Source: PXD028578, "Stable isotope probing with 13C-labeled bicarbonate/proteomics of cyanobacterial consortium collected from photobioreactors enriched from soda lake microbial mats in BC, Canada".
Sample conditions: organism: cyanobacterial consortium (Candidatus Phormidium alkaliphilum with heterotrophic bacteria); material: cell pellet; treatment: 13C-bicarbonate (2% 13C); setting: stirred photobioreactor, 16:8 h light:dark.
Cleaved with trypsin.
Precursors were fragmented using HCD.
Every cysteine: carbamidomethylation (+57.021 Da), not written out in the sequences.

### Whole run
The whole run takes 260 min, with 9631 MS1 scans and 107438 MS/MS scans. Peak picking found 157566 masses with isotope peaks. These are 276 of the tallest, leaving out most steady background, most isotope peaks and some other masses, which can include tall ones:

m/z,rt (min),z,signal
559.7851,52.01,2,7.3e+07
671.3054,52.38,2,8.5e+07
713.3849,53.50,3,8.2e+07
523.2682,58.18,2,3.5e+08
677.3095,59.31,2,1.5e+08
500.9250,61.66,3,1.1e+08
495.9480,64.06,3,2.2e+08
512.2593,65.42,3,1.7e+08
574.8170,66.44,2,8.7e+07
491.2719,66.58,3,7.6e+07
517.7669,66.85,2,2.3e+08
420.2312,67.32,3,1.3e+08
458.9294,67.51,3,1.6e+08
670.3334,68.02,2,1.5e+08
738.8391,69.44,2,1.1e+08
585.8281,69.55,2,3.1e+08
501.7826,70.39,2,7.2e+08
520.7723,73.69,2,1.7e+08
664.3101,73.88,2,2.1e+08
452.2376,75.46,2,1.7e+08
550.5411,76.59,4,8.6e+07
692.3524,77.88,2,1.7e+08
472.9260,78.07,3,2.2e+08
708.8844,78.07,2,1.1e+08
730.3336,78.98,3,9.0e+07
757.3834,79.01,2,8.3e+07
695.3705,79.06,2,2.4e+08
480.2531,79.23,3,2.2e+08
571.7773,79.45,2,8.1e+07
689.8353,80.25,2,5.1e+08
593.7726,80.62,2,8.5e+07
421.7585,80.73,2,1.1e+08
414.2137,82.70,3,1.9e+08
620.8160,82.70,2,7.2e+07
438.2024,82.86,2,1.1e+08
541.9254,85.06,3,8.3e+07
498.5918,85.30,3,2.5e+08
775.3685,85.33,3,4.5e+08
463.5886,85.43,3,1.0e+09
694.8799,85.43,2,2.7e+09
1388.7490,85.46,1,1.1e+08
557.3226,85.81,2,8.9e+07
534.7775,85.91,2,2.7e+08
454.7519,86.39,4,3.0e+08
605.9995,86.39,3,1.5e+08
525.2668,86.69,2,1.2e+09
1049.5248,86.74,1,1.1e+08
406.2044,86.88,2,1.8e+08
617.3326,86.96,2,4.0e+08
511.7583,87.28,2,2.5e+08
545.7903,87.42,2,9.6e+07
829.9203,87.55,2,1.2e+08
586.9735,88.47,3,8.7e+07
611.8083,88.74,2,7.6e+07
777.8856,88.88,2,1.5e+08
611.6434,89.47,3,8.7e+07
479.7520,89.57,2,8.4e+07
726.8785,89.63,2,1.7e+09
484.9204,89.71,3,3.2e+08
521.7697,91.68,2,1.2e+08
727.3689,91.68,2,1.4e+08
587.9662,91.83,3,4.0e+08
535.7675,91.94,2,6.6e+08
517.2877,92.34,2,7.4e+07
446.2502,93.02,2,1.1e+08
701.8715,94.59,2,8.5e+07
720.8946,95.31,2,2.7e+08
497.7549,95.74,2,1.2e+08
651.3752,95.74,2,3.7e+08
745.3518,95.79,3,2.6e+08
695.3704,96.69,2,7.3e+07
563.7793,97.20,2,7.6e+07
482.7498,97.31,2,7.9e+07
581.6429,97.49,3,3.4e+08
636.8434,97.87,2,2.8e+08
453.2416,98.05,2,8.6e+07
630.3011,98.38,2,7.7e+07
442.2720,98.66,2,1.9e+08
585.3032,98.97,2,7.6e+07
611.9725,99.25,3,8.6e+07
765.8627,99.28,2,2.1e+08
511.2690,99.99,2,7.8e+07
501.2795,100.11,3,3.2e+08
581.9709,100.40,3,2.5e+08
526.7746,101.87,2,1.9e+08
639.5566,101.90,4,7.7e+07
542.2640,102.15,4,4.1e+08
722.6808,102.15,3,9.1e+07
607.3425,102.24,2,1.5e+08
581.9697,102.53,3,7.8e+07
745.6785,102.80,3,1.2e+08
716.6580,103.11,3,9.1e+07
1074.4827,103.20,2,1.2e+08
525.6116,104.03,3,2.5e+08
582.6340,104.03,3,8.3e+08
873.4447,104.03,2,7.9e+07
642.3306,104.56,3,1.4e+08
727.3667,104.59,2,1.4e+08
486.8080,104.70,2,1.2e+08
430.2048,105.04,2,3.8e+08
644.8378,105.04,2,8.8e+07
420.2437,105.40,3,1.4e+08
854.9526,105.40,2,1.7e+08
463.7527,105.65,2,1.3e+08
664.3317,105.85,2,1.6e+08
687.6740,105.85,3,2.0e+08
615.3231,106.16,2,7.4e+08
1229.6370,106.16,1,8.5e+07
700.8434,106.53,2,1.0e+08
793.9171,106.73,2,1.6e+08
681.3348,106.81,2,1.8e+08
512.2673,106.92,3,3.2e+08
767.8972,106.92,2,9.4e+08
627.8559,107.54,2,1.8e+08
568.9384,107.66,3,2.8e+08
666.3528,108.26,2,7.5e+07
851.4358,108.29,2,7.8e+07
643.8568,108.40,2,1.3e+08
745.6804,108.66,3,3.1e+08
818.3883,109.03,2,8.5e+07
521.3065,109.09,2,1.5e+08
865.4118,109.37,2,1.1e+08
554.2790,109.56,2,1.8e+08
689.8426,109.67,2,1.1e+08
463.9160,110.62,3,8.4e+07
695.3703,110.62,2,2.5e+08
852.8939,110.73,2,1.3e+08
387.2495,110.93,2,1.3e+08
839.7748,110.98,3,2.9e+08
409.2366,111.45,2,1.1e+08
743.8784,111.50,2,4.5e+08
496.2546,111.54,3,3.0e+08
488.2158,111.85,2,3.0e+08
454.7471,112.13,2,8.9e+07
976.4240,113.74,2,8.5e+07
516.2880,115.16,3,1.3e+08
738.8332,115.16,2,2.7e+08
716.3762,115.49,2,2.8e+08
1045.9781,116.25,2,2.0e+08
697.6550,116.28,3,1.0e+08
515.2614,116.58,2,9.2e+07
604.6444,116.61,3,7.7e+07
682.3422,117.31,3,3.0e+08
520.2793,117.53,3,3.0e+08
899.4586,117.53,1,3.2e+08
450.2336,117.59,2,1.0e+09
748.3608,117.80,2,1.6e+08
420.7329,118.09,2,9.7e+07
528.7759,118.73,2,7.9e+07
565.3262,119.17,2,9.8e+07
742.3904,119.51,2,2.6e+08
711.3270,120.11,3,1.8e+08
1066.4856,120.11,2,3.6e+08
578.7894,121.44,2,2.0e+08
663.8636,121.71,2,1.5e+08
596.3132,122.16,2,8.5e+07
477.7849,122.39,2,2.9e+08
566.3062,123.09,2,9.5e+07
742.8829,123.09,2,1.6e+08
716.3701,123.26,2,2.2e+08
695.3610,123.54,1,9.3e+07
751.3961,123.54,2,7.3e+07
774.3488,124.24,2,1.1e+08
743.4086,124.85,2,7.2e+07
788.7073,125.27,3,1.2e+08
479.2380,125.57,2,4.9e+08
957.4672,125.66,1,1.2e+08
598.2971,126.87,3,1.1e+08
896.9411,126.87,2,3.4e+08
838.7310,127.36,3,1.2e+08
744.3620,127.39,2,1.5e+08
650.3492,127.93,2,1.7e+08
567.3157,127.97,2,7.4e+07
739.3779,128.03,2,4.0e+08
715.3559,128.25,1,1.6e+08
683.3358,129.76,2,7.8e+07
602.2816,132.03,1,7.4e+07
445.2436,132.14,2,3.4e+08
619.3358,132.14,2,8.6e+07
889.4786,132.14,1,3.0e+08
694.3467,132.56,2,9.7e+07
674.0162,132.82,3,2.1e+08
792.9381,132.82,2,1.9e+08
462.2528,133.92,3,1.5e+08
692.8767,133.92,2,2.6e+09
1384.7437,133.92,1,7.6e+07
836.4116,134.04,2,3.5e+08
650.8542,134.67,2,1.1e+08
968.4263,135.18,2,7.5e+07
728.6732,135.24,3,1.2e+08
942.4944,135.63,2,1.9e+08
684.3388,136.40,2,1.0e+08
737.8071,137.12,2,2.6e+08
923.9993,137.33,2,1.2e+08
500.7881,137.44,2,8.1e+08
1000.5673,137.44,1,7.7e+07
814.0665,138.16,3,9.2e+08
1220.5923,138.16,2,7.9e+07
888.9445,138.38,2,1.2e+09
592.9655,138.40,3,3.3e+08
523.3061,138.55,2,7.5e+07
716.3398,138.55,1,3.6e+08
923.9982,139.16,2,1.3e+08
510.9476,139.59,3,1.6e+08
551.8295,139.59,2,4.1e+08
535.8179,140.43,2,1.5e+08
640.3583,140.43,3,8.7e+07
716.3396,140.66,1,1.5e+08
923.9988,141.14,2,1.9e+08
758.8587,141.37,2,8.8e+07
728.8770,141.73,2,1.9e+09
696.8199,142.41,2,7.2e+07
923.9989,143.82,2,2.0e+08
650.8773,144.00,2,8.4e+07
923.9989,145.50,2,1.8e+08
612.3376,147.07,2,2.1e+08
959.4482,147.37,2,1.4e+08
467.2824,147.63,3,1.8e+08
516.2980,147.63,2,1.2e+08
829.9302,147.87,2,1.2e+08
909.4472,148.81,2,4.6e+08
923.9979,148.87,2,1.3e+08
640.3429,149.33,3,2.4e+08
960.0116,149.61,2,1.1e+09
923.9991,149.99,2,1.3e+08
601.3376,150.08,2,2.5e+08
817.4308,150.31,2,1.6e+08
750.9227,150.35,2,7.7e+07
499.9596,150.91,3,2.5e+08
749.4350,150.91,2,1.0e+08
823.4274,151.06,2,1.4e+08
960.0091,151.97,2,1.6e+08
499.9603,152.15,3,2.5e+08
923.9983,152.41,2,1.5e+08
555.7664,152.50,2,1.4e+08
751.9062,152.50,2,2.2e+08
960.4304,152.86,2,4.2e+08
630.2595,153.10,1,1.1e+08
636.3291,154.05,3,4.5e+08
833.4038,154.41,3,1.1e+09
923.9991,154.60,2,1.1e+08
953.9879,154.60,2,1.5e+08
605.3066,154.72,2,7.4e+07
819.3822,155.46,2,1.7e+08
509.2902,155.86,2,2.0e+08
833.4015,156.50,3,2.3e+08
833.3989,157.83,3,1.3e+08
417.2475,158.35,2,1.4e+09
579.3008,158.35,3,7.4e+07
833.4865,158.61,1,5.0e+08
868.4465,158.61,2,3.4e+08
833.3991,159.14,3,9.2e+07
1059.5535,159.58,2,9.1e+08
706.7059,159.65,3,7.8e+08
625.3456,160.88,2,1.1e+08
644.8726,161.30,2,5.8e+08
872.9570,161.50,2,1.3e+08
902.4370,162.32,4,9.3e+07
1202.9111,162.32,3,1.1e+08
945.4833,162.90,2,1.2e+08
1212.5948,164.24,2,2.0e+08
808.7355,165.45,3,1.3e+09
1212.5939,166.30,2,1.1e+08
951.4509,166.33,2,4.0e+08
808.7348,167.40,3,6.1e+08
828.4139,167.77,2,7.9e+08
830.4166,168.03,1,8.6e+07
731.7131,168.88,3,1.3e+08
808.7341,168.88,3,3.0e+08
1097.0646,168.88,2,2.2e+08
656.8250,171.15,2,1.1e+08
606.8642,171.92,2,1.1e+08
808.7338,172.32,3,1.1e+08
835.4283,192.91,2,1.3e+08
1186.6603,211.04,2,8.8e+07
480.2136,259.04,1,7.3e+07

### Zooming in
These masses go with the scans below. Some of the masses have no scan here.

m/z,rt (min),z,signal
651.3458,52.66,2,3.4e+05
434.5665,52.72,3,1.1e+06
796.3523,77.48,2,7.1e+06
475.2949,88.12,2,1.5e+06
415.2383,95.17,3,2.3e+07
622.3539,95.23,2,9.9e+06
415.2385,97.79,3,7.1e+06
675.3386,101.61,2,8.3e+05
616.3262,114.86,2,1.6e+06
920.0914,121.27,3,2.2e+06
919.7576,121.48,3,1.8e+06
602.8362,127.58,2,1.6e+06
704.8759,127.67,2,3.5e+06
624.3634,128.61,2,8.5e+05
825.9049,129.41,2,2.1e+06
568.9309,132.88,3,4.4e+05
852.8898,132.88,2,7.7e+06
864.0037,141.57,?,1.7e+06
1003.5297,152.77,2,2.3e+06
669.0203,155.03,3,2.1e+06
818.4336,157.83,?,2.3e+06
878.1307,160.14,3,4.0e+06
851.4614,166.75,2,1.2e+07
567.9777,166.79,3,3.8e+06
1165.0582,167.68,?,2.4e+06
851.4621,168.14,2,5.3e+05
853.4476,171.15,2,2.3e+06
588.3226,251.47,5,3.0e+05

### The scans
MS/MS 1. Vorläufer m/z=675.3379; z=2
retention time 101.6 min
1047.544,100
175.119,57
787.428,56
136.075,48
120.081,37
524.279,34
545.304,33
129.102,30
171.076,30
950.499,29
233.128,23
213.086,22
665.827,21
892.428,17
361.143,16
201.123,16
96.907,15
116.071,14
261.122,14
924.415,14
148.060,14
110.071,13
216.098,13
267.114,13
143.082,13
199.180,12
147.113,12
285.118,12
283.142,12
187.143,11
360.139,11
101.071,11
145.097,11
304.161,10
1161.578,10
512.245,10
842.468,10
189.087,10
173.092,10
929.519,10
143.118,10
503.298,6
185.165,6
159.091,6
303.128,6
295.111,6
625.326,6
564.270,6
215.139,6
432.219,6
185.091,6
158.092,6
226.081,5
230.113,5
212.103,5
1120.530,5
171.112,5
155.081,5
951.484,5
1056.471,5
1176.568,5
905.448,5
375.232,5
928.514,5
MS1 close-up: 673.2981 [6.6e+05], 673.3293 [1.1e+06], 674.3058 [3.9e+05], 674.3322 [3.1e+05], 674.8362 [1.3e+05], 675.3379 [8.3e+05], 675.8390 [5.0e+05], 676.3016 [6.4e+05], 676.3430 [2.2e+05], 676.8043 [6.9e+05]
Top hit: STNPYLELQER (99%)
Fragment ions: 1047.544 y8, 175.119 y1, 787.428 y6, 136.075 Imm-Y, 524.279 y8 2+, 545.304 y4, 171.076 b2-H2O, 950.499 y7, 233.128 internal PY-CO, 261.122 internal PY, 216.098 internal TN, 285.118 b3-H2O, 101.071 Imm-Q, 304.161 y2, 1161.578 y9, 189.087 b2, 303.128 b3, 432.219 y3, 158.092 y1-NH3, 212.103 internal NP

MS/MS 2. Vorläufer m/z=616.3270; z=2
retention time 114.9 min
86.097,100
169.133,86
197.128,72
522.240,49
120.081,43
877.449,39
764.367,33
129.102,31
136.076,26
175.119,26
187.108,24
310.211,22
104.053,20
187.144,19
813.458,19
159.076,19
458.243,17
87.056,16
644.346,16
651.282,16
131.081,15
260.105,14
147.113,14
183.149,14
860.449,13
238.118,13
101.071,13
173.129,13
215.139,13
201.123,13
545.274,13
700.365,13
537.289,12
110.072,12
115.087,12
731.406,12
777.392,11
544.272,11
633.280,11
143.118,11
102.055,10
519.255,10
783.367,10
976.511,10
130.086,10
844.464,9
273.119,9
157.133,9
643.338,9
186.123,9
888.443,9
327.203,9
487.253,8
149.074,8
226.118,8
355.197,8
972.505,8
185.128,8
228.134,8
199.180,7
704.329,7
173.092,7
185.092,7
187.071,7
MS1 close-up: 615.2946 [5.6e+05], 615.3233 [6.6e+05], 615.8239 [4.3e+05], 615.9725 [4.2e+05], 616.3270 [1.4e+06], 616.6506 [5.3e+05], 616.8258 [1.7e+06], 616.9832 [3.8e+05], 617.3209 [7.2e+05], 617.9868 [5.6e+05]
Top hit: ASPVLLEPMM(ox)K (50%) or ASPVLLEPM(ox)MK (50%)
These differ only in where the modification sits.
Fragment ions for the leading candidate: 86.097 Imm-L/I, 522.240 y4, 877.449 y7, 764.367 y6, 129.102 y1-H2O, 310.211 internal PVL, 104.053 Imm-M, 159.076 b2, 458.243 y4-CH4SO, 651.282 y5, 131.081 a2, 147.113 y1, 238.118 b3-H2O, 700.365 y6-CH4SO, 537.289 y9 2+, 102.055 Imm-E, 976.511 y8, 130.086 y1-NH3, 327.203 a4, 355.197 b4, 228.134 a3

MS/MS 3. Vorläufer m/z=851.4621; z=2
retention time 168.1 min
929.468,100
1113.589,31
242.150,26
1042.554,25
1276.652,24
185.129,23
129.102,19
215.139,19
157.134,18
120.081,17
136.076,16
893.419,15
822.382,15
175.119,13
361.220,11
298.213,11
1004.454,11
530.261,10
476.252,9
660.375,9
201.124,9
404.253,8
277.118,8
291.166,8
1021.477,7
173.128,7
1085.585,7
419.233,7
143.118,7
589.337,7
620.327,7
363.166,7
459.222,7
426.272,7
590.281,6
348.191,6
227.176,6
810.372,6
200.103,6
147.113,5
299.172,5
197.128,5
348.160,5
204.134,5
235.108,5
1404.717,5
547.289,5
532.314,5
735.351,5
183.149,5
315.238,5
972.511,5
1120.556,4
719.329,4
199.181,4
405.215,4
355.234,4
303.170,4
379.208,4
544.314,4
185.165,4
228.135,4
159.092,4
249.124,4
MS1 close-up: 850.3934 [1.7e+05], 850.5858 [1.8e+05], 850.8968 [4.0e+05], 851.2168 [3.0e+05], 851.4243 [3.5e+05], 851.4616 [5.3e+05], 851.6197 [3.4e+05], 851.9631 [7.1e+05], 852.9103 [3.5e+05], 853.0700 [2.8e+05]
Top hit: ALLQYALPIDNESVR (99%)
Fragment ions: 929.468 y8, 1113.589 y10, 242.150 internal LQ, 1042.554 y9, 1276.652 y11, 185.129 b2, 157.134 a2, 136.076 Imm-Y, 175.119 y1, 361.220 y3, 298.213 b3, 476.252 internal LQYA, 660.375 b6, 589.337 b5, 363.166 internal QYA, 426.272 b4, 348.191 internal YAL, 227.176 internal LL, 235.108 internal YA, 1404.717 y12, 719.329 y6, 199.181 internal LL-CO, 405.215 internal LQY, 355.234 internal LLQ

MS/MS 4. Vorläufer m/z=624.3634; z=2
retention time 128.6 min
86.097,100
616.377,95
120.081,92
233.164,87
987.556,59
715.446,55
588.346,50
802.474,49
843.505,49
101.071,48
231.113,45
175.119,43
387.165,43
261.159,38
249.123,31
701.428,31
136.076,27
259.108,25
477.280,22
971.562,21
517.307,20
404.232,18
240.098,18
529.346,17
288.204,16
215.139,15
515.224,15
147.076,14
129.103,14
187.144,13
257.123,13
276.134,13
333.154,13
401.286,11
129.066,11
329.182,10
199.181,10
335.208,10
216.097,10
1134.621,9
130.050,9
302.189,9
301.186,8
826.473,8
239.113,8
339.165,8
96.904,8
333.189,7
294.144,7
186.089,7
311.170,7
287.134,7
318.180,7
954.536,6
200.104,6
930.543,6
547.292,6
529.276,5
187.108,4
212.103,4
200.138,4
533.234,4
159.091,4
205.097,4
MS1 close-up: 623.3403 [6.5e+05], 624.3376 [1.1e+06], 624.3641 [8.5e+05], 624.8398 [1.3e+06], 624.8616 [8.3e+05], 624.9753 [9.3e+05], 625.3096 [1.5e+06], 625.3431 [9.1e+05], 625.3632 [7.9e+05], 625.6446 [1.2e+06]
Top hit: IFGQTIAIAASR (90%)
Fragment ions: 86.097 Imm-L/I, 120.081 Imm-F, 233.164 a2, 987.556 y10, 588.346 y6, 802.474 y8, 101.071 Imm-Q, 175.119 y1, 261.159 b2, 701.428 y7, 517.307 y5, 215.139 internal TI, 187.144 internal TI-CO, 333.154 internal FGQ, 1134.621 y11, 826.473 b8-H2O, 333.189 y3, 186.089 internal GQ, 287.134 internal GQT, 318.180 b3, 930.543 y9, 547.292 b5, 529.276 b5-H2O, 205.097 internal FG

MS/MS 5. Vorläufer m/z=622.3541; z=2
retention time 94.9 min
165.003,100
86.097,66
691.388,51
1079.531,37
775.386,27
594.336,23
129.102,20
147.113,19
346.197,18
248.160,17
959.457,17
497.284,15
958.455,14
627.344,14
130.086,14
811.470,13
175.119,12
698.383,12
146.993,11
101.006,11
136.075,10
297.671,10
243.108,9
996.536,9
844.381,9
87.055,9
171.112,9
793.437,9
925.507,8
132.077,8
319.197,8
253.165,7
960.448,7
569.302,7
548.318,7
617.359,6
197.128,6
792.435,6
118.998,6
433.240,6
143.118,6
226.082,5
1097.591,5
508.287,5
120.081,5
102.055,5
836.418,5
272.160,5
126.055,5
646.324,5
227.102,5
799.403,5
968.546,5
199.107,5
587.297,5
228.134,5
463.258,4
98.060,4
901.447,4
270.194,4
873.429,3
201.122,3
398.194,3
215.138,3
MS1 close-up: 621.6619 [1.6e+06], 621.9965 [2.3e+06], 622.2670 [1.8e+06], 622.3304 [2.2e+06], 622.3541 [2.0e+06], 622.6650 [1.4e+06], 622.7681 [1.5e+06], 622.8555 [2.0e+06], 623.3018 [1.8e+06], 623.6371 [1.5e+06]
Top hit: LRLEDAINATK (45%) or LRIEDALNATK (45%)
The sequence fits with Ile and with Leu.
Fragment ions for the leading candidate: 86.097 Imm-L/I, 129.102 y1-H2O, 147.113 y1, 248.160 y2, 627.344 b5, 130.086 y1-NH3, 811.470 b7, 698.383 b6, 996.536 b9, 87.055 Imm-N, 925.507 b8, 319.197 y3, 253.165 b2-NH3, 617.359 y6, 433.240 y4, 1097.591 b10, 102.055 Imm-E, 968.546 a9, 463.258 b8 2+, 270.194 b2

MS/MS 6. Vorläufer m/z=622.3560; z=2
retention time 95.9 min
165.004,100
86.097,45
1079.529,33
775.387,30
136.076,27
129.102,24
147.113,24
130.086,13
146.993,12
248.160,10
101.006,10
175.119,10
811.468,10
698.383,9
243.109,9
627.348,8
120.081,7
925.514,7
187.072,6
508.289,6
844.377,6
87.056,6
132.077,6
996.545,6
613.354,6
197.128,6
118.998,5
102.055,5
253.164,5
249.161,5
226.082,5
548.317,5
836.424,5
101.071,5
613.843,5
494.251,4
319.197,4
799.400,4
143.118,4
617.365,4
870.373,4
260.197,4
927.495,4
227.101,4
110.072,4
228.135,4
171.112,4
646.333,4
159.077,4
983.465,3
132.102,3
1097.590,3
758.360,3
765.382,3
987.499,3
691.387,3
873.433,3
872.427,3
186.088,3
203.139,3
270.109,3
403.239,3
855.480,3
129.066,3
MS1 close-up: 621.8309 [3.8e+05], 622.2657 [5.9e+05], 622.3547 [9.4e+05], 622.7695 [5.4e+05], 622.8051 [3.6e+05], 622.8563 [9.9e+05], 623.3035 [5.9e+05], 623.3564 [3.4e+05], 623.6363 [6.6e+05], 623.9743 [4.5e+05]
Top hit: LRLEDAINATK (45%) or LRIEDALNATK (45%)
The sequence fits with Ile and with Leu.
Fragment ions for the leading candidate: 86.097 Imm-L/I, 129.102 y1-H2O, 147.113 y1, 130.086 y1-NH3, 248.160 y2, 811.468 b7, 698.383 b6, 627.348 b5, 925.514 b8, 87.056 Imm-N, 996.545 b9, 613.354 prec-H2O 2+, 102.055 Imm-E, 253.164 b2-NH3, 613.843 prec-NH3 2+, 319.197 y3, 617.365 y6, 1097.590 b10

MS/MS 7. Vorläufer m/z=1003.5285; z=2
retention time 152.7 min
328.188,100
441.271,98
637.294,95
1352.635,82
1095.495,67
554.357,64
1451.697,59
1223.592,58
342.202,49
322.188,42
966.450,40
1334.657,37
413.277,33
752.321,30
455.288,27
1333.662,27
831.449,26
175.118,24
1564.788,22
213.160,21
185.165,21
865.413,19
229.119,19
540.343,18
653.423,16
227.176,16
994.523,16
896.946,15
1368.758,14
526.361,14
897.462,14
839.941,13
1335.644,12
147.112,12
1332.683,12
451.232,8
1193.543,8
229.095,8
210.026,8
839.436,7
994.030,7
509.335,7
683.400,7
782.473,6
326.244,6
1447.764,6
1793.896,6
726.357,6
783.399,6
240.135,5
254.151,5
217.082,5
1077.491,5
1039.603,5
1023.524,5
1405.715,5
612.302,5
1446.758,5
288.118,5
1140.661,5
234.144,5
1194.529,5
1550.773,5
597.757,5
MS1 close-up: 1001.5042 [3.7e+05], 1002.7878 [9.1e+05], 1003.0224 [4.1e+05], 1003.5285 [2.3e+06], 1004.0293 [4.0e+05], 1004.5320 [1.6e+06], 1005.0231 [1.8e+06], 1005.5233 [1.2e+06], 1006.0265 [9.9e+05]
Top hit: LVDLLVEKETIDGEEFR isolated at M+1 (99%)
Fragment ions: 328.188 b3, 441.271 b4, 637.294 y5, 1352.635 y11, 1095.495 y9, 554.357 b5, 1451.697 y12, 1223.592 y10, 342.202 internal DLL, 322.188 y2, 966.450 y8, 413.277 a4, 752.321 y6, 455.288 internal LLVE, 175.118 y1, 1564.788 y13, 213.160 b2, 185.165 a2, 865.413 y7, 229.119 internal DL, 653.423 b6, 227.176 internal LL, 994.523 prec-NH3 2+, 896.946 y15 2+, 1368.758 b12, 526.361 a5, 839.941 y14 2+ 13C, 451.232 y3, 839.436 y14 2+, 994.030 prec-H2O 2+, 782.473 b7, 326.244 internal LLV, 726.357 y12 2+, 1077.491 y9-H2O, 1039.603 b9, 612.302 y10 2+, 1140.661 b10

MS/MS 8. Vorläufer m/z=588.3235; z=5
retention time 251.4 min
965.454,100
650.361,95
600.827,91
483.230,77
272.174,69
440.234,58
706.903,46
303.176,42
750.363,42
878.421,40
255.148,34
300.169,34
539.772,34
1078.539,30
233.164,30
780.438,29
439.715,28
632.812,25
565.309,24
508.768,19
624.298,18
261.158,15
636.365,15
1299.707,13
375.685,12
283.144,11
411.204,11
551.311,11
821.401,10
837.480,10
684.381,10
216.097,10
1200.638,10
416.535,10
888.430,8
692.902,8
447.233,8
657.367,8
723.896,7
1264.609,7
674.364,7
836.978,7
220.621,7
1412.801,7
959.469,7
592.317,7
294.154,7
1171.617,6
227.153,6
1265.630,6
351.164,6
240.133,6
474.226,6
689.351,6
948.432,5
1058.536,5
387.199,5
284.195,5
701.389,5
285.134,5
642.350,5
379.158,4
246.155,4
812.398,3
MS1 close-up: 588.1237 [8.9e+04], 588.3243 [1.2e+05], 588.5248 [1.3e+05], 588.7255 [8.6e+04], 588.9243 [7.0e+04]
Top hit: KIFSAHFGQLAVIFIWLSGAYFHGAR isolated at M+1 (99%)
Fragment ions: 965.454 y9, 650.361 b12 2+, 600.827 b11 2+, 483.230 y9 2+, 272.174 internal IW-CO, 440.234 y4, 706.903 b13 2+, 303.176 y3, 750.363 y6, 878.421 y8, 300.169 internal IW, 539.772 y10 2+, 1078.539 y10, 233.164 internal IF-CO, 780.438 b14 2+, 439.715 y8 2+, 632.812 y11 2+, 565.309 b10 2+, 508.768 b9 2+, 624.298 y11-NH3 2+, 261.158 internal IF, 1299.707 b12, 375.685 y6 2+, 411.204 y7 2+, 821.401 y7, 837.480 b15 2+ 13C, 684.381 b6, 216.097 internal SGA, 1200.638 b11, 1264.609 y11, 836.978 b15 2+, 220.621 y4 2+, 1412.801 b13, 592.317 b11-NH3 2+, 294.154 y5 2+, 474.226 y9-H2O 2+, 689.351 y12 2+, 948.432 y9-NH3, 387.199 internal WLS, 284.195 internal LAV, 285.134 internal HF, 379.158 internal SGAY, 246.155 y2

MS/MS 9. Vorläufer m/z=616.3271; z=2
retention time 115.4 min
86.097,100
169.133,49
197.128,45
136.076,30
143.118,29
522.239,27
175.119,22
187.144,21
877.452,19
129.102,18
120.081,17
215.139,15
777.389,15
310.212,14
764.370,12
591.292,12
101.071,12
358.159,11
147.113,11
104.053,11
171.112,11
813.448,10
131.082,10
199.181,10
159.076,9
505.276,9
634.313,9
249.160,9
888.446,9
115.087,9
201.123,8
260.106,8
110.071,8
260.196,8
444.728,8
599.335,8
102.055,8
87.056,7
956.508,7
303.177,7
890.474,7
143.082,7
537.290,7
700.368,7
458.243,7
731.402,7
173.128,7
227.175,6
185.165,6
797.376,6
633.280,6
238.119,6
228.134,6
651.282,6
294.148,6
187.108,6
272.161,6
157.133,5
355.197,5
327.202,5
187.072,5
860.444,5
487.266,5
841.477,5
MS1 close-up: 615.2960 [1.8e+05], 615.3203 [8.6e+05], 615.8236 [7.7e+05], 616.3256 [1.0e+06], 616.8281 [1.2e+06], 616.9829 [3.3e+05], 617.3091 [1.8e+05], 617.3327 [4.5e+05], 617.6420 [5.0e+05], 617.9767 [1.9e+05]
Top hit: ASPVLLEPMM(ox)K (90%) or ASPVLLEPM(ox)MK (5%)
These differ only in where the modification sits.
Fragment ions for the leading candidate: 86.097 Imm-L/I, 522.239 y4, 877.452 y7, 129.102 y1-H2O, 310.212 internal PVL, 764.370 y6, 147.113 y1, 104.053 Imm-M, 813.448 y7-CH4SO, 131.082 a2, 159.076 b2, 102.055 Imm-E, 537.290 y9 2+, 700.368 y6-CH4SO, 458.243 y4-CH4SO, 238.119 b3-H2O, 228.134 a3, 651.282 y5, 294.148 y2, 355.197 b4, 327.202 a4

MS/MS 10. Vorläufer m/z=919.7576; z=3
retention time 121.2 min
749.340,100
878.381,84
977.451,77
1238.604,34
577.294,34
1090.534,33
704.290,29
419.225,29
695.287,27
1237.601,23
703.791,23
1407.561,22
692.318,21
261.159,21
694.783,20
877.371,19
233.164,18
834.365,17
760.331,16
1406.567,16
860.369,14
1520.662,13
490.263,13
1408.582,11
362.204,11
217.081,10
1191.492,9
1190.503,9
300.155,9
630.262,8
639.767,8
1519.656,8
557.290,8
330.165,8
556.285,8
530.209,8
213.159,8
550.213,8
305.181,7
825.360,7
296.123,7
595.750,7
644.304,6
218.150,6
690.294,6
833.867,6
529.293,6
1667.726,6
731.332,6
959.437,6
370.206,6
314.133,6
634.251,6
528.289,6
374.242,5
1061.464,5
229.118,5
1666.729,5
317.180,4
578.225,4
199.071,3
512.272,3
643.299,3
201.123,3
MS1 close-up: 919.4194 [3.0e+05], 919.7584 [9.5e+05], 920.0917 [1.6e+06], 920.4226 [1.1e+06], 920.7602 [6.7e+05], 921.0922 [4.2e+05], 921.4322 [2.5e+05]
Top hit: LADCSSKDPSESEIFIVEGDSAGGSAK isolated at M+1 (99%)
Fragment ions: 749.340 y9, 878.381 y10, 977.451 y11, 1238.604 y13 13C, 577.294 y7, 1090.534 y12, 704.290 b13 2+ 13C, 419.225 y5, 695.287 b13-NH3 2+, 1237.601 y13, 703.791 b13 2+, 1407.561 b13 13C, 692.318 y8, 261.159 internal IF, 694.783 b13-H2O 2+, 877.371 b8, 233.164 internal IF-CO, 834.365 b15 2+ 13C, 760.331 b14 2+, 1406.567 b13, 860.369 y10-H2O, 1520.662 b14 13C, 490.263 y6, 362.204 y4, 217.081 internal SE, 1190.503 b11, 300.155 b3, 630.262 b12-H2O 2+, 1519.656 b14, 330.165 internal SEI, 530.209 internal PSESE, 213.159 internal IV, 305.181 y3, 825.360 b15-NH3 2+, 296.123 internal PSE-H2O, 595.750 b11 2+, 218.150 y2, 833.867 b15 2+, 1667.726 b15 13C, 731.332 y9-H2O, 959.437 y11-H2O, 314.133 internal PSE, 634.251 b6, 374.242 internal IFI, 1061.464 b10, 229.118 internal VE, 1666.729 b15, 199.071 internal SE-H2O, 201.123 y2-NH3

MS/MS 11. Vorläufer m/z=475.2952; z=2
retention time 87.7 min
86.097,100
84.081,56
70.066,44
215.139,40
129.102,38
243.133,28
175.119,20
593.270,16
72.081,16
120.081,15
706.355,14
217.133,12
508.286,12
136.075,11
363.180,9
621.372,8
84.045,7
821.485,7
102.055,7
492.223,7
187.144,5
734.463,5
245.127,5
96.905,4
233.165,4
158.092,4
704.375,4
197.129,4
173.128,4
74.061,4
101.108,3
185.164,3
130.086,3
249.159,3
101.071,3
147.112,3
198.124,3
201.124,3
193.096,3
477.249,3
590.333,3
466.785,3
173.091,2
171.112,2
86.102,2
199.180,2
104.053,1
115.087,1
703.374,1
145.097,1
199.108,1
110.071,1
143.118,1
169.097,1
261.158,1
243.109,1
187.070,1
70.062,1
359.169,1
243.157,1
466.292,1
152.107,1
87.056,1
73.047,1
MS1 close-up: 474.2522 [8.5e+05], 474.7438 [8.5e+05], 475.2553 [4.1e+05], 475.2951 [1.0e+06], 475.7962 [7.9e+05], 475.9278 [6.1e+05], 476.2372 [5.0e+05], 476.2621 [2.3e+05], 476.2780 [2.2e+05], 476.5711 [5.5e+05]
Top hit: KSLLGYIR (99%)
Fragment ions: 86.097 Imm-L/I, 84.081 Imm-K-NH3, 175.119 y1, 508.286 y4, 136.075 Imm-Y, 621.372 y5, 821.485 y7, 734.463 y6, 158.092 y1-NH3, 101.108 a1, 198.124 b2-H2O, 466.785 prec-NH3 2+, 199.108 b2-NH3, 466.292 prec-H2O 2+

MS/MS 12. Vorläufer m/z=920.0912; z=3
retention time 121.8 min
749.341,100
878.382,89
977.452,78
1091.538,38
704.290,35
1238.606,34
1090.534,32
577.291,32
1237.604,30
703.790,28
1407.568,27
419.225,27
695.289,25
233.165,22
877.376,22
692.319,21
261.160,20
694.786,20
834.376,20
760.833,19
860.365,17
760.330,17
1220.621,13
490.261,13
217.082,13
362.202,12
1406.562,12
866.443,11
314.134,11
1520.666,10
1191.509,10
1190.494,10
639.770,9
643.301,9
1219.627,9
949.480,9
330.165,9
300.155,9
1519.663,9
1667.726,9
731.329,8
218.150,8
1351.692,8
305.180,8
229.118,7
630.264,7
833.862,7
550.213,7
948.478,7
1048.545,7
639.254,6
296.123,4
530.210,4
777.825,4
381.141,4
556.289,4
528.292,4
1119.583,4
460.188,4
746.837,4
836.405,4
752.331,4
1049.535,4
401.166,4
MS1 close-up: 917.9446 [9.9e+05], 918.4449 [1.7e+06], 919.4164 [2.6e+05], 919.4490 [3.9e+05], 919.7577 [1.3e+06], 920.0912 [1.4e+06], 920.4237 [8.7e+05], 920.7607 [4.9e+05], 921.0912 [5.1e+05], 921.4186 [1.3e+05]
Top hit: LADCSSKDPSESEIFIVEGDSAGGSAK isolated at M+2 (99%)
Fragment ions: 749.341 y9, 878.382 y10, 977.452 y11, 1091.538 y12 13C, 704.290 b13 2+ 13C, 1238.606 y13 13C, 1090.534 y12, 577.291 y7, 1237.604 y13, 703.790 b13 2+, 1407.568 b13 13C, 419.225 y5, 695.289 b13-H2O 2+ 13C, 233.165 internal IF-CO, 877.376 b8, 692.319 y8, 261.160 internal IF, 694.786 b13-H2O 2+, 760.833 b14 2+ 13C, 860.365 y10-H2O, 760.330 b14 2+, 490.261 y6, 217.082 internal SE, 362.202 y4, 1406.562 b13, 314.134 internal PSE, 1520.666 b14 13C, 1190.494 b11, 330.165 internal SEI, 300.155 b3, 1519.663 b14, 731.329 y9-H2O, 218.150 y2, 305.180 y3, 229.118 internal VE, 630.264 b12-H2O 2+, 833.862 b15 2+, 296.123 internal PSE-H2O, 530.210 internal PSESE, 460.188 b4, 401.166 internal PSES

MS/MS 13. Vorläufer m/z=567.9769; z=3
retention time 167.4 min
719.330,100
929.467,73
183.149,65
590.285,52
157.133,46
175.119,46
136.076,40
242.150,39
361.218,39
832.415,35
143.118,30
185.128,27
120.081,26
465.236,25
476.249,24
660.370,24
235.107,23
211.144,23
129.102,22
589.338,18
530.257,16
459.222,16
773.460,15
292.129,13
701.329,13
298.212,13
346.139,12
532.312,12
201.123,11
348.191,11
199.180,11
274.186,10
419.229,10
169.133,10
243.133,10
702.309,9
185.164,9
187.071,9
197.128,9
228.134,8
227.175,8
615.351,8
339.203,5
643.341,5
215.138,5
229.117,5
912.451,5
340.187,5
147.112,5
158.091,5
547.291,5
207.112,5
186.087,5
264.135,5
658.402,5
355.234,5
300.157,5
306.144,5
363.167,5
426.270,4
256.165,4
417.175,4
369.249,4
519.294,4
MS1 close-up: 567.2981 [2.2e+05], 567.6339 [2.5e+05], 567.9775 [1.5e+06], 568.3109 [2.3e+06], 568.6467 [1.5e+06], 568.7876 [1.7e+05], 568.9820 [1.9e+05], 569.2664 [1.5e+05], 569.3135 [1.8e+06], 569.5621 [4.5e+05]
The same neutral mass as scan 3, in a different charge state. Recurring here: scan 3's b3, b4, b5, b6, y1, y3, y6 and y8.
Top hit: ALLQYALPIDNESVR (99%)
Fragment ions: 719.330 y6, 929.467 y8, 183.149 internal LP-CO, 157.133 a2, 175.119 y1, 136.076 Imm-Y, 242.150 internal LQ, 361.218 y3, 832.415 y7, 185.128 b2, 465.236 y8 2+, 476.249 internal LQYA, 660.370 b6, 235.107 internal YA, 211.144 internal LP, 589.338 b5, 773.460 b7, 292.129 internal QY, 298.212 b3, 201.123 internal ID-CO, 348.191 internal YAL, 199.180 internal LL-CO, 274.186 y2, 702.309 y6-NH3, 227.175 internal LL, 643.341 b6-NH3, 229.117 internal ID, 158.091 y1-NH3, 207.112 internal YA-CO, 264.135 internal QY-CO, 355.234 internal LLQ, 363.167 internal QYA, 426.270 b4

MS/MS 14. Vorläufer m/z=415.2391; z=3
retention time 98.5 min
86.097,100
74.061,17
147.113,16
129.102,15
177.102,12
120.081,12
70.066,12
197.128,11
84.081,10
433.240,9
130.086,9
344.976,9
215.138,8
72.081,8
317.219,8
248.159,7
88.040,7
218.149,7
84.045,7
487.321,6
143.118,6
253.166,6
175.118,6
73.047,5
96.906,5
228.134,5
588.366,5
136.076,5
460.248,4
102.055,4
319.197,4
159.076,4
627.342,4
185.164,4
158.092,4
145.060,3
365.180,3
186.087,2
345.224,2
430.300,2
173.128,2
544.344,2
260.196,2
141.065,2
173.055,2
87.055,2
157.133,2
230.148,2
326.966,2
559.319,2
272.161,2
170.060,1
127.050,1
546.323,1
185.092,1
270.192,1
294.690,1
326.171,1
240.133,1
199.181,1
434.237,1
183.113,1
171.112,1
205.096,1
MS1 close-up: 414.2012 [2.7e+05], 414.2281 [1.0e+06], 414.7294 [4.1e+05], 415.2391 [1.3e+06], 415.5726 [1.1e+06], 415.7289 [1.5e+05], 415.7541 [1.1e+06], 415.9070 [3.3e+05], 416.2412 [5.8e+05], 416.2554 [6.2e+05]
Top hit: LRLEDAINATK (45%) or LRIEDALNATK (45%)
The sequence fits with Ile and with Leu.
Fragment ions for the leading candidate: 86.097 Imm-L/I, 74.061 y1 2+, 147.113 y1, 129.102 y1-H2O, 84.081 Imm-K-NH3, 433.240 y4, 130.086 y1-NH3, 248.159 y2, 88.040 Imm-D, 84.045 Imm-E-H2O, 253.166 b2-NH3, 228.134 internal IN, 102.055 Imm-E, 319.197 y3, 627.342 b5, 158.092 internal NA-CO, 186.087 internal NA, 87.055 Imm-N, 230.148 y2-H2O, 546.323 y5, 270.192 b2
Looks chimeric with: TGLVDLGR (2+), giving 159.076 b2, 175.118 y1, 272.161 b3, 345.224 y3, 460.248 y4, 559.319 y5

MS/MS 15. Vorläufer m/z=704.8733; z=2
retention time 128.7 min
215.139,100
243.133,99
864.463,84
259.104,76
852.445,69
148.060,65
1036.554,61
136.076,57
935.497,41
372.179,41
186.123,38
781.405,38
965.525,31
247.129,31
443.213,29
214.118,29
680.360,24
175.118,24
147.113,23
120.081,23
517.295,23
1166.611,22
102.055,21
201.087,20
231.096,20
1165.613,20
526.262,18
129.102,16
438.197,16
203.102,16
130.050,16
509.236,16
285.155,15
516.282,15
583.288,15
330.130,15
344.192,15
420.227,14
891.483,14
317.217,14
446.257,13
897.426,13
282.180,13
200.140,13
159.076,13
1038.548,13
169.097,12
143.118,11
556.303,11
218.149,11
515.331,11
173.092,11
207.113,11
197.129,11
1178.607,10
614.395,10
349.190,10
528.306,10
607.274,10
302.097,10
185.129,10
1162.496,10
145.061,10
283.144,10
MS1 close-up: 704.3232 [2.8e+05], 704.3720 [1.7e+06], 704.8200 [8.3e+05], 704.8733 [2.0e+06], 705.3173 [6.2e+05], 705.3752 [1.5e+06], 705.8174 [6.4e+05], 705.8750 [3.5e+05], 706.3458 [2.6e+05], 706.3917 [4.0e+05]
Top hit: SGNLTAPALYAMAK isolated at M+1 (99%)
Fragment ions: 864.463 y8, 259.104 b3, 1036.554 y10, 136.076 Imm-Y, 935.497 y9, 147.113 y1, 526.262 b6-H2O, 129.102 y1-H2O, 285.155 internal GNL, 516.282 internal PALYA, 583.288 y5, 420.227 y4, 282.180 internal PAL, 200.140 y2-H2O, 218.149 y2, 349.190 y3, 145.061 b2

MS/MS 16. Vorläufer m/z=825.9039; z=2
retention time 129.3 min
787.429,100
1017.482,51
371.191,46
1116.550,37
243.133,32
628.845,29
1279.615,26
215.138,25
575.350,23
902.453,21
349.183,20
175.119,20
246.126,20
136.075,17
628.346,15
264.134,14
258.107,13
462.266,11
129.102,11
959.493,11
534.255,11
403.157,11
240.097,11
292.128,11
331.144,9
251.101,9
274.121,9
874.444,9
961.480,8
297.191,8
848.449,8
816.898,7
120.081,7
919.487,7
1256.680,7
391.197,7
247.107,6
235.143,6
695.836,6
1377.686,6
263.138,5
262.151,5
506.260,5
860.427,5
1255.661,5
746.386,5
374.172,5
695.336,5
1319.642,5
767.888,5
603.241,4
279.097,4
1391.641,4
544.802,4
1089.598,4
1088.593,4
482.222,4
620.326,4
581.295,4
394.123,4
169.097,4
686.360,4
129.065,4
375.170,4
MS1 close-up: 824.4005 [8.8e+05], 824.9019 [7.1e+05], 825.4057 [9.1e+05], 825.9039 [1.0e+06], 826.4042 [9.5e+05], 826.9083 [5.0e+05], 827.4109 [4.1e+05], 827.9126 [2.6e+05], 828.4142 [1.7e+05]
Top hit: CIGACGIAPAVVYDGK (90%)
Fragment ions: 902.453 y9-NH3, 246.126 a2, 136.075 Imm-Y, 129.102 y1-H2O, 331.144 b3, 274.121 b2, 848.449 y8, 816.898 prec-H2O 2+, 919.487 y9, 1377.686 y14, 1089.598 y11, 482.222 y4, 581.295 y5
Looks chimeric with: IEQYVDDPDLLSSR (2+), giving 175.119 y1, 243.133 b2, 262.151 y2, 349.183 y3, 371.191 b3, 462.266 y4, 534.255 b4, 575.350 y5, 787.429 y7, 1017.482 y9, 1116.550 y10, 1279.615 y11

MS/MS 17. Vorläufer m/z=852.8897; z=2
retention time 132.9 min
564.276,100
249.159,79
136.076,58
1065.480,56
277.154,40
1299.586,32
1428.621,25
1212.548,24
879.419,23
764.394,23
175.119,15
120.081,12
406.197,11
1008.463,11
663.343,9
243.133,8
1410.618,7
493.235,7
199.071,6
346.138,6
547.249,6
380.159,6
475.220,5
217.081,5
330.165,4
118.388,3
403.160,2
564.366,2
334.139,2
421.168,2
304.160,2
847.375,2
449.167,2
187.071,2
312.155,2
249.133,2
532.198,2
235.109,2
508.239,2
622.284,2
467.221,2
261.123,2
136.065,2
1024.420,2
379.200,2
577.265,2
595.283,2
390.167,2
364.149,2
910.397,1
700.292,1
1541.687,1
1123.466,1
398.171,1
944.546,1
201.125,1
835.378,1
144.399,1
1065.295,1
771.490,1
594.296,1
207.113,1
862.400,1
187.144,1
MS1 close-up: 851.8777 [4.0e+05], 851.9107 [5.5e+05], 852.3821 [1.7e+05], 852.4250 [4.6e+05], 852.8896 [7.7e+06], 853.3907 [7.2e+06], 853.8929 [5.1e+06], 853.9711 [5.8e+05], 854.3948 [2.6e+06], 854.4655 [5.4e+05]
Top hit: YLESFGEDTVPYER (99%)
Fragment ions: 564.276 y4, 249.159 a2, 136.076 Imm-Y, 1065.480 y9, 277.154 b2, 1299.586 y11, 1428.621 y12, 1212.548 y10, 879.419 y7, 764.394 y6, 175.119 y1, 120.081 Imm-F, 406.197 b3, 1008.463 y8, 663.343 y5, 243.133 internal LE, 1410.618 y12-H2O, 199.071 internal ES-H2O, 346.138 internal ESF-H2O, 547.249 y4-NH3, 475.220 b4-H2O, 217.081 internal ES, 330.165 internal LES, 334.139 internal FGE, 421.168 internal ESFG, 304.160 y2, 449.167 internal FGED, 187.071 internal GE, 312.155 internal LES-H2O, 235.109 internal SF, 622.284 b5-H2O, 467.221 y3, 261.123 internal PY, 1024.420 b9-H2O, 390.167 internal PYE, 364.149 internal ESF, 201.125 internal TV, 207.113 internal SF-CO, 862.400 y7-NH3

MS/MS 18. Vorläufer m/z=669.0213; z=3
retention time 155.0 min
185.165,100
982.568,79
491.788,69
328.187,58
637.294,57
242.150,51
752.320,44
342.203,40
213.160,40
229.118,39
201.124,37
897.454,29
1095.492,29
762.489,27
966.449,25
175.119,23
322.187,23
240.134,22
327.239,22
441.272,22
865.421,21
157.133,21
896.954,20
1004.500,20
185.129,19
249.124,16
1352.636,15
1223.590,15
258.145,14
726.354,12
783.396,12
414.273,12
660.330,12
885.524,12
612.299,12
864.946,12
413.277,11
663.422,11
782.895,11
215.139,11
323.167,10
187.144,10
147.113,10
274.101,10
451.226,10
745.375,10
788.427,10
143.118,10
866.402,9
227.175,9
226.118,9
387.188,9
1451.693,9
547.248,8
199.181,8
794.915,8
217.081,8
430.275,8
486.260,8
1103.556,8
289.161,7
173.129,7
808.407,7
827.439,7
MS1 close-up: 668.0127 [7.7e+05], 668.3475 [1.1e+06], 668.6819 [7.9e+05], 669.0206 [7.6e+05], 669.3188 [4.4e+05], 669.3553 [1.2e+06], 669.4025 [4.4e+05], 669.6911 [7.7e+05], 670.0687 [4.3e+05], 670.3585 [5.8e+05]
Top hit: LVDLLVEKETIDGEEFR (99%)
Fragment ions: 185.165 a2, 328.187 b3, 637.294 y5, 752.320 y6, 342.203 internal DLL, 213.160 b2, 229.118 internal DL, 201.124 internal DL-CO, 897.454 y15 2+ 13C, 1095.492 y9, 966.449 y8, 175.119 y1, 322.187 y2, 240.134 internal EK-H2O, 441.272 b4, 896.954 y15 2+, 1352.636 y11, 1223.590 y10, 258.145 internal EK, 726.354 y12 2+, 783.396 y13 2+ 13C, 612.299 y10 2+, 413.277 a4, 782.895 y13 2+, 215.139 internal TI, 187.144 internal TI-CO, 451.226 y3, 227.175 internal LL, 226.118 y3 2+, 387.188 internal EKE, 1451.693 y12, 199.181 internal LL-CO, 486.260 internal VEKE

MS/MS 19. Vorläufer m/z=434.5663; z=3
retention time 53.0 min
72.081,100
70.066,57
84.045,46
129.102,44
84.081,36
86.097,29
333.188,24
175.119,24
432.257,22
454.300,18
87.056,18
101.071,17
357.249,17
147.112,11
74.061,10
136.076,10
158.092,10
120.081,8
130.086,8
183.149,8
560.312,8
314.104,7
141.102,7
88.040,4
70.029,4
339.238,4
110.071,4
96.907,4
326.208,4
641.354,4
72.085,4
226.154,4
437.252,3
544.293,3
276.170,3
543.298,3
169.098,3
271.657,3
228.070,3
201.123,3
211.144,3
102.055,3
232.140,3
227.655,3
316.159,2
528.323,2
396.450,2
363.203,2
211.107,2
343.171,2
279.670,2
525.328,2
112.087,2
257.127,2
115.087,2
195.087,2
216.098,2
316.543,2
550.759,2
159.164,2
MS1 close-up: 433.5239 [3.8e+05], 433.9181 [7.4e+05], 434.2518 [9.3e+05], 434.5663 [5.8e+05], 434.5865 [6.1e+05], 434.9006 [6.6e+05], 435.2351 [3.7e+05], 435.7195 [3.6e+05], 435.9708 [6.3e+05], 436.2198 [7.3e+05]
Top hit: KFSGQDNAPPLK (90%)
Fragment ions: 70.066 Imm-P, 84.045 Imm-Q-NH3, 129.102 y1-H2O, 84.081 Imm-K-NH3, 86.097 Imm-L/I, 454.300 y4, 87.056 Imm-N, 101.071 Imm-Q, 357.249 y3, 147.112 y1, 74.061 y1 2+, 120.081 Imm-F, 130.086 y1-NH3, 88.040 Imm-D, 339.238 y3-H2O, 276.170 b2, 227.655 y4 2+, 363.203 b3

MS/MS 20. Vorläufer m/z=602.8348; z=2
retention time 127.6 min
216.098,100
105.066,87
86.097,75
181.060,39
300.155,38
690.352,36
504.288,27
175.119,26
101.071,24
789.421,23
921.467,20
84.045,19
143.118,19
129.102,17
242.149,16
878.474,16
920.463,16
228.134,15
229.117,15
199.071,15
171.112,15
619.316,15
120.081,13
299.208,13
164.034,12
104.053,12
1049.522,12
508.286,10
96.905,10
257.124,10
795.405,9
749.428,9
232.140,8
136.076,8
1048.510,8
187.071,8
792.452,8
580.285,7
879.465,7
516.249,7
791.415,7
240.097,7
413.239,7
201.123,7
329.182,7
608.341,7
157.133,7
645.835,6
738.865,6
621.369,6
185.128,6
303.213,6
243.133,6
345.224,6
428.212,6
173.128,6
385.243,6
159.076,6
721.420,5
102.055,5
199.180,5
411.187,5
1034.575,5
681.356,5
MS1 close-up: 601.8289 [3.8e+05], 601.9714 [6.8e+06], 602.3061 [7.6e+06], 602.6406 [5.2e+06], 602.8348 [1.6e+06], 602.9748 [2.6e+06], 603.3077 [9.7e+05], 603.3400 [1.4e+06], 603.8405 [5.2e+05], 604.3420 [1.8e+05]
Top hit: LGGVEQLYLGR (90%)
Fragment ions: 86.097 Imm-L/I, 175.119 y1, 101.071 Imm-Q, 84.045 Imm-E-H2O, 143.118 a2, 878.474 y7, 228.134 b3, 171.112 b2, 508.286 y4, 749.428 y6, 232.140 y2, 136.076 Imm-Y, 621.369 y5, 345.224 y3, 102.055 Imm-E

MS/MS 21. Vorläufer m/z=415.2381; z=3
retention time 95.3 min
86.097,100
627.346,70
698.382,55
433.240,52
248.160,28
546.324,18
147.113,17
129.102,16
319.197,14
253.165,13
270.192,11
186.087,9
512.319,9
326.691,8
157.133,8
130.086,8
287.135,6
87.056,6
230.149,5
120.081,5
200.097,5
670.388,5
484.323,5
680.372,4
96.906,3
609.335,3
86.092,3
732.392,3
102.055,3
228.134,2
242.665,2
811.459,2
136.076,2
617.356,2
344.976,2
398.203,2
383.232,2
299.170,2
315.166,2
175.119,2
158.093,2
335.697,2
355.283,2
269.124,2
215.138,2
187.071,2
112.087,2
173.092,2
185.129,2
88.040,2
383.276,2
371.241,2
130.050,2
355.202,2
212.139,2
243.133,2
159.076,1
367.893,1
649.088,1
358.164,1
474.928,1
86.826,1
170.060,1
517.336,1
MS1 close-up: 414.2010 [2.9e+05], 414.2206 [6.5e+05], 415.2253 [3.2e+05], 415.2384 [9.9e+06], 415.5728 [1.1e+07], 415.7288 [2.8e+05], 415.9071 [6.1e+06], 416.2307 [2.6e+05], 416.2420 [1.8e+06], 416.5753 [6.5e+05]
Top hit: LRLEDAINATK (45%) or LRIEDALNATK (45%)
The sequence fits with Ile and with Leu.
Fragment ions for the leading candidate: 86.097 Imm-L/I, 627.346 b5, 698.382 b6, 433.240 y4, 248.160 y2, 546.324 y5, 147.113 y1, 129.102 y1-H2O, 319.197 y3, 253.165 b2-NH3, 270.192 b2, 186.087 internal NA, 512.319 b4, 157.133 internal AI-CO, 130.086 y1-NH3, 287.135 internal NAT, 87.056 Imm-N, 230.149 y2-H2O, 670.388 a6, 484.323 a4, 680.372 b6-H2O, 609.335 b5-H2O, 732.392 y7, 102.055 Imm-E, 228.134 internal IN, 811.459 b7, 617.356 y6, 299.170 internal AIN, 158.093 internal NA-CO, 355.283 a3, 269.124 internal NAT-H2O, 215.138 internal LE-CO, 187.071 internal DA, 112.087 Imm-R-NH3, 173.092 internal AT, 185.129 internal AI, 88.040 Imm-D, 383.276 b3, 243.133 internal LE, 159.076 internal DA-CO

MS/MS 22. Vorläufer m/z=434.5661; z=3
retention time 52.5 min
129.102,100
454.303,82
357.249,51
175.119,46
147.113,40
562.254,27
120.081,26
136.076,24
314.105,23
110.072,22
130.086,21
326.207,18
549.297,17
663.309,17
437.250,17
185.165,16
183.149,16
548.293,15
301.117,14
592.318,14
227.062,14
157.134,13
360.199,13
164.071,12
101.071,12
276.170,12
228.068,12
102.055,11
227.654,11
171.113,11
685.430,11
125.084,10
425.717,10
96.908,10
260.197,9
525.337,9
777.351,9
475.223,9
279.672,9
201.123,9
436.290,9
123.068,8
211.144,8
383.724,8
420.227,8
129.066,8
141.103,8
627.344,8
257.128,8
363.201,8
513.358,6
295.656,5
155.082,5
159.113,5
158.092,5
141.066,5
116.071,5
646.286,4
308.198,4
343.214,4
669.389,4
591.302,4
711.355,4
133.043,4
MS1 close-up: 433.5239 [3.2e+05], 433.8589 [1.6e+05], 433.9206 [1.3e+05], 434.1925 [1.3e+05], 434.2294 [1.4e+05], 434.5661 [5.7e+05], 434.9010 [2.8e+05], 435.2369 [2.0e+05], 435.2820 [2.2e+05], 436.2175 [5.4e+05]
The same precursor as scan 19. Recurring here: that scan's b2, b3, y1, y3, y4 and y4 2+.
Top hit: KFSGQDNAPPLK (99%)
Fragment ions: 129.102 y1-H2O, 454.303 y4, 357.249 y3, 147.113 y1, 120.081 Imm-F, 130.086 y1-NH3, 663.309 b6, 101.071 Imm-Q, 276.170 b2, 227.654 y4 2+, 260.197 y2, 525.337 y5, 777.351 b7, 436.290 y4-H2O, 420.227 b4, 363.201 b3, 646.286 b6-NH3, 308.198 internal PPL

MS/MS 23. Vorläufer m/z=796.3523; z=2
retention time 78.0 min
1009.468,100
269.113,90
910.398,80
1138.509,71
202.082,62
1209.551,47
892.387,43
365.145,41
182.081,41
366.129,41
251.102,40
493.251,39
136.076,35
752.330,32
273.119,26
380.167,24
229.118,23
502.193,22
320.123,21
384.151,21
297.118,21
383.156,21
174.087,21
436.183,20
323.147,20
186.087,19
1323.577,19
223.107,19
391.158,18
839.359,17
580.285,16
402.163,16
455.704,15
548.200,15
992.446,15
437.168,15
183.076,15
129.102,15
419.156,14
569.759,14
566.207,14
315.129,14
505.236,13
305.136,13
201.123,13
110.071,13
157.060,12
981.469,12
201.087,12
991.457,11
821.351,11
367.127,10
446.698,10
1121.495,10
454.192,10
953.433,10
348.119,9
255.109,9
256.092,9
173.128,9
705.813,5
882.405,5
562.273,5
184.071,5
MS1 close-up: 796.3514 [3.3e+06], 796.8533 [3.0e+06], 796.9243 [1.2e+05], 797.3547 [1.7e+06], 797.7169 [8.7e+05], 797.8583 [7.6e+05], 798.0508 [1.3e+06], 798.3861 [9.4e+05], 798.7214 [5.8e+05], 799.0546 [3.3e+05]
Top hit: ANHGLSGDSAVEANSY (99%)
Fragment ions: 1009.468 b11, 269.113 y2, 910.398 b10, 1138.509 b12, 202.082 internal NS, 1209.551 b13, 892.387 b10-H2O, 365.145 y3-H2O, 182.081 y1, 366.129 y3-NH3, 251.102 y2-H2O, 493.251 b5, 136.076 Imm-Y, 752.330 b8, 273.119 internal ANS, 380.167 b4, 229.118 internal VE, 297.118 internal EAN-H2O, 383.156 y3, 174.087 internal NS-CO, 436.183 y4-H2O, 323.147 b3, 186.087 b2, 839.359 b9, 580.285 b6, 402.163 internal EANS, 455.704 b10 2+, 992.446 b11-NH3, 437.168 y4-NH3, 183.076 internal EA-H2O, 569.759 b12 2+, 566.207 y5-NH3, 315.129 internal EAN, 505.236 b11 2+, 305.136 b3-H2O, 201.123 internal LS, 110.071 Imm-H, 981.469 a11, 201.087 internal EA, 991.457 b11-H2O, 821.351 b9-H2O, 446.698 b10-H2O 2+, 454.192 y4, 255.109 internal ANS-H2O, 173.128 internal LS-CO, 705.813 b15 2+, 882.405 a10, 562.273 b6-H2O, 184.071 internal NS-H2O

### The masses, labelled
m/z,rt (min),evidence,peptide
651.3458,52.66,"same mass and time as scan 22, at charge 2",KFSGQDNAPPLK
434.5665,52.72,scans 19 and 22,KFSGQDNAPPLK
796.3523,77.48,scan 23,ANHGLSGDSAVEANSY
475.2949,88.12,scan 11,KSLLGYIR
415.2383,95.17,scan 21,LRLEDAINATK (I or L uncertain)
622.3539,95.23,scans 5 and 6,LRLEDAINATK (I or L uncertain)
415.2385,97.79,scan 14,LRLEDAINATK (I or L uncertain)
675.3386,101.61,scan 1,STNPYLELQER
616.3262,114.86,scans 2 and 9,ASPVLLEPMM(ox)K (site uncertain)
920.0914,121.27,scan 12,LADCSSKDPSESEIFIVEGDSAGGSAK isolated at M+2
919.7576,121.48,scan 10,LADCSSKDPSESEIFIVEGDSAGGSAK isolated at M+1
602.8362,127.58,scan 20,LGGVEQLYLGR
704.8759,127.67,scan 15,SGNLTAPALYAMAK isolated at M+1
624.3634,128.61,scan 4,IFGQTIAIAASR
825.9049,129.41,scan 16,CIGACGIAPAVVYDGK
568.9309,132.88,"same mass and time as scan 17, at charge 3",YLESFGEDTVPYER
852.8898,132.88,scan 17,YLESFGEDTVPYER
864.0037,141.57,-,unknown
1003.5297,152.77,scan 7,LVDLLVEKETIDGEEFR isolated at M+1
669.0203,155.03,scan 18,LVDLLVEKETIDGEEFR
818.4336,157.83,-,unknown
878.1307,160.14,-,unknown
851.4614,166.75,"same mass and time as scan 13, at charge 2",ALLQYALPIDNESVR
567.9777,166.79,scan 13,ALLQYALPIDNESVR
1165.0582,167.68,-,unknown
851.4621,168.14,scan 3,ALLQYALPIDNESVR
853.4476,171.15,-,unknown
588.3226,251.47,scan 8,KIFSAHFGQLAVIFIWLSGAYFHGAR isolated at M+1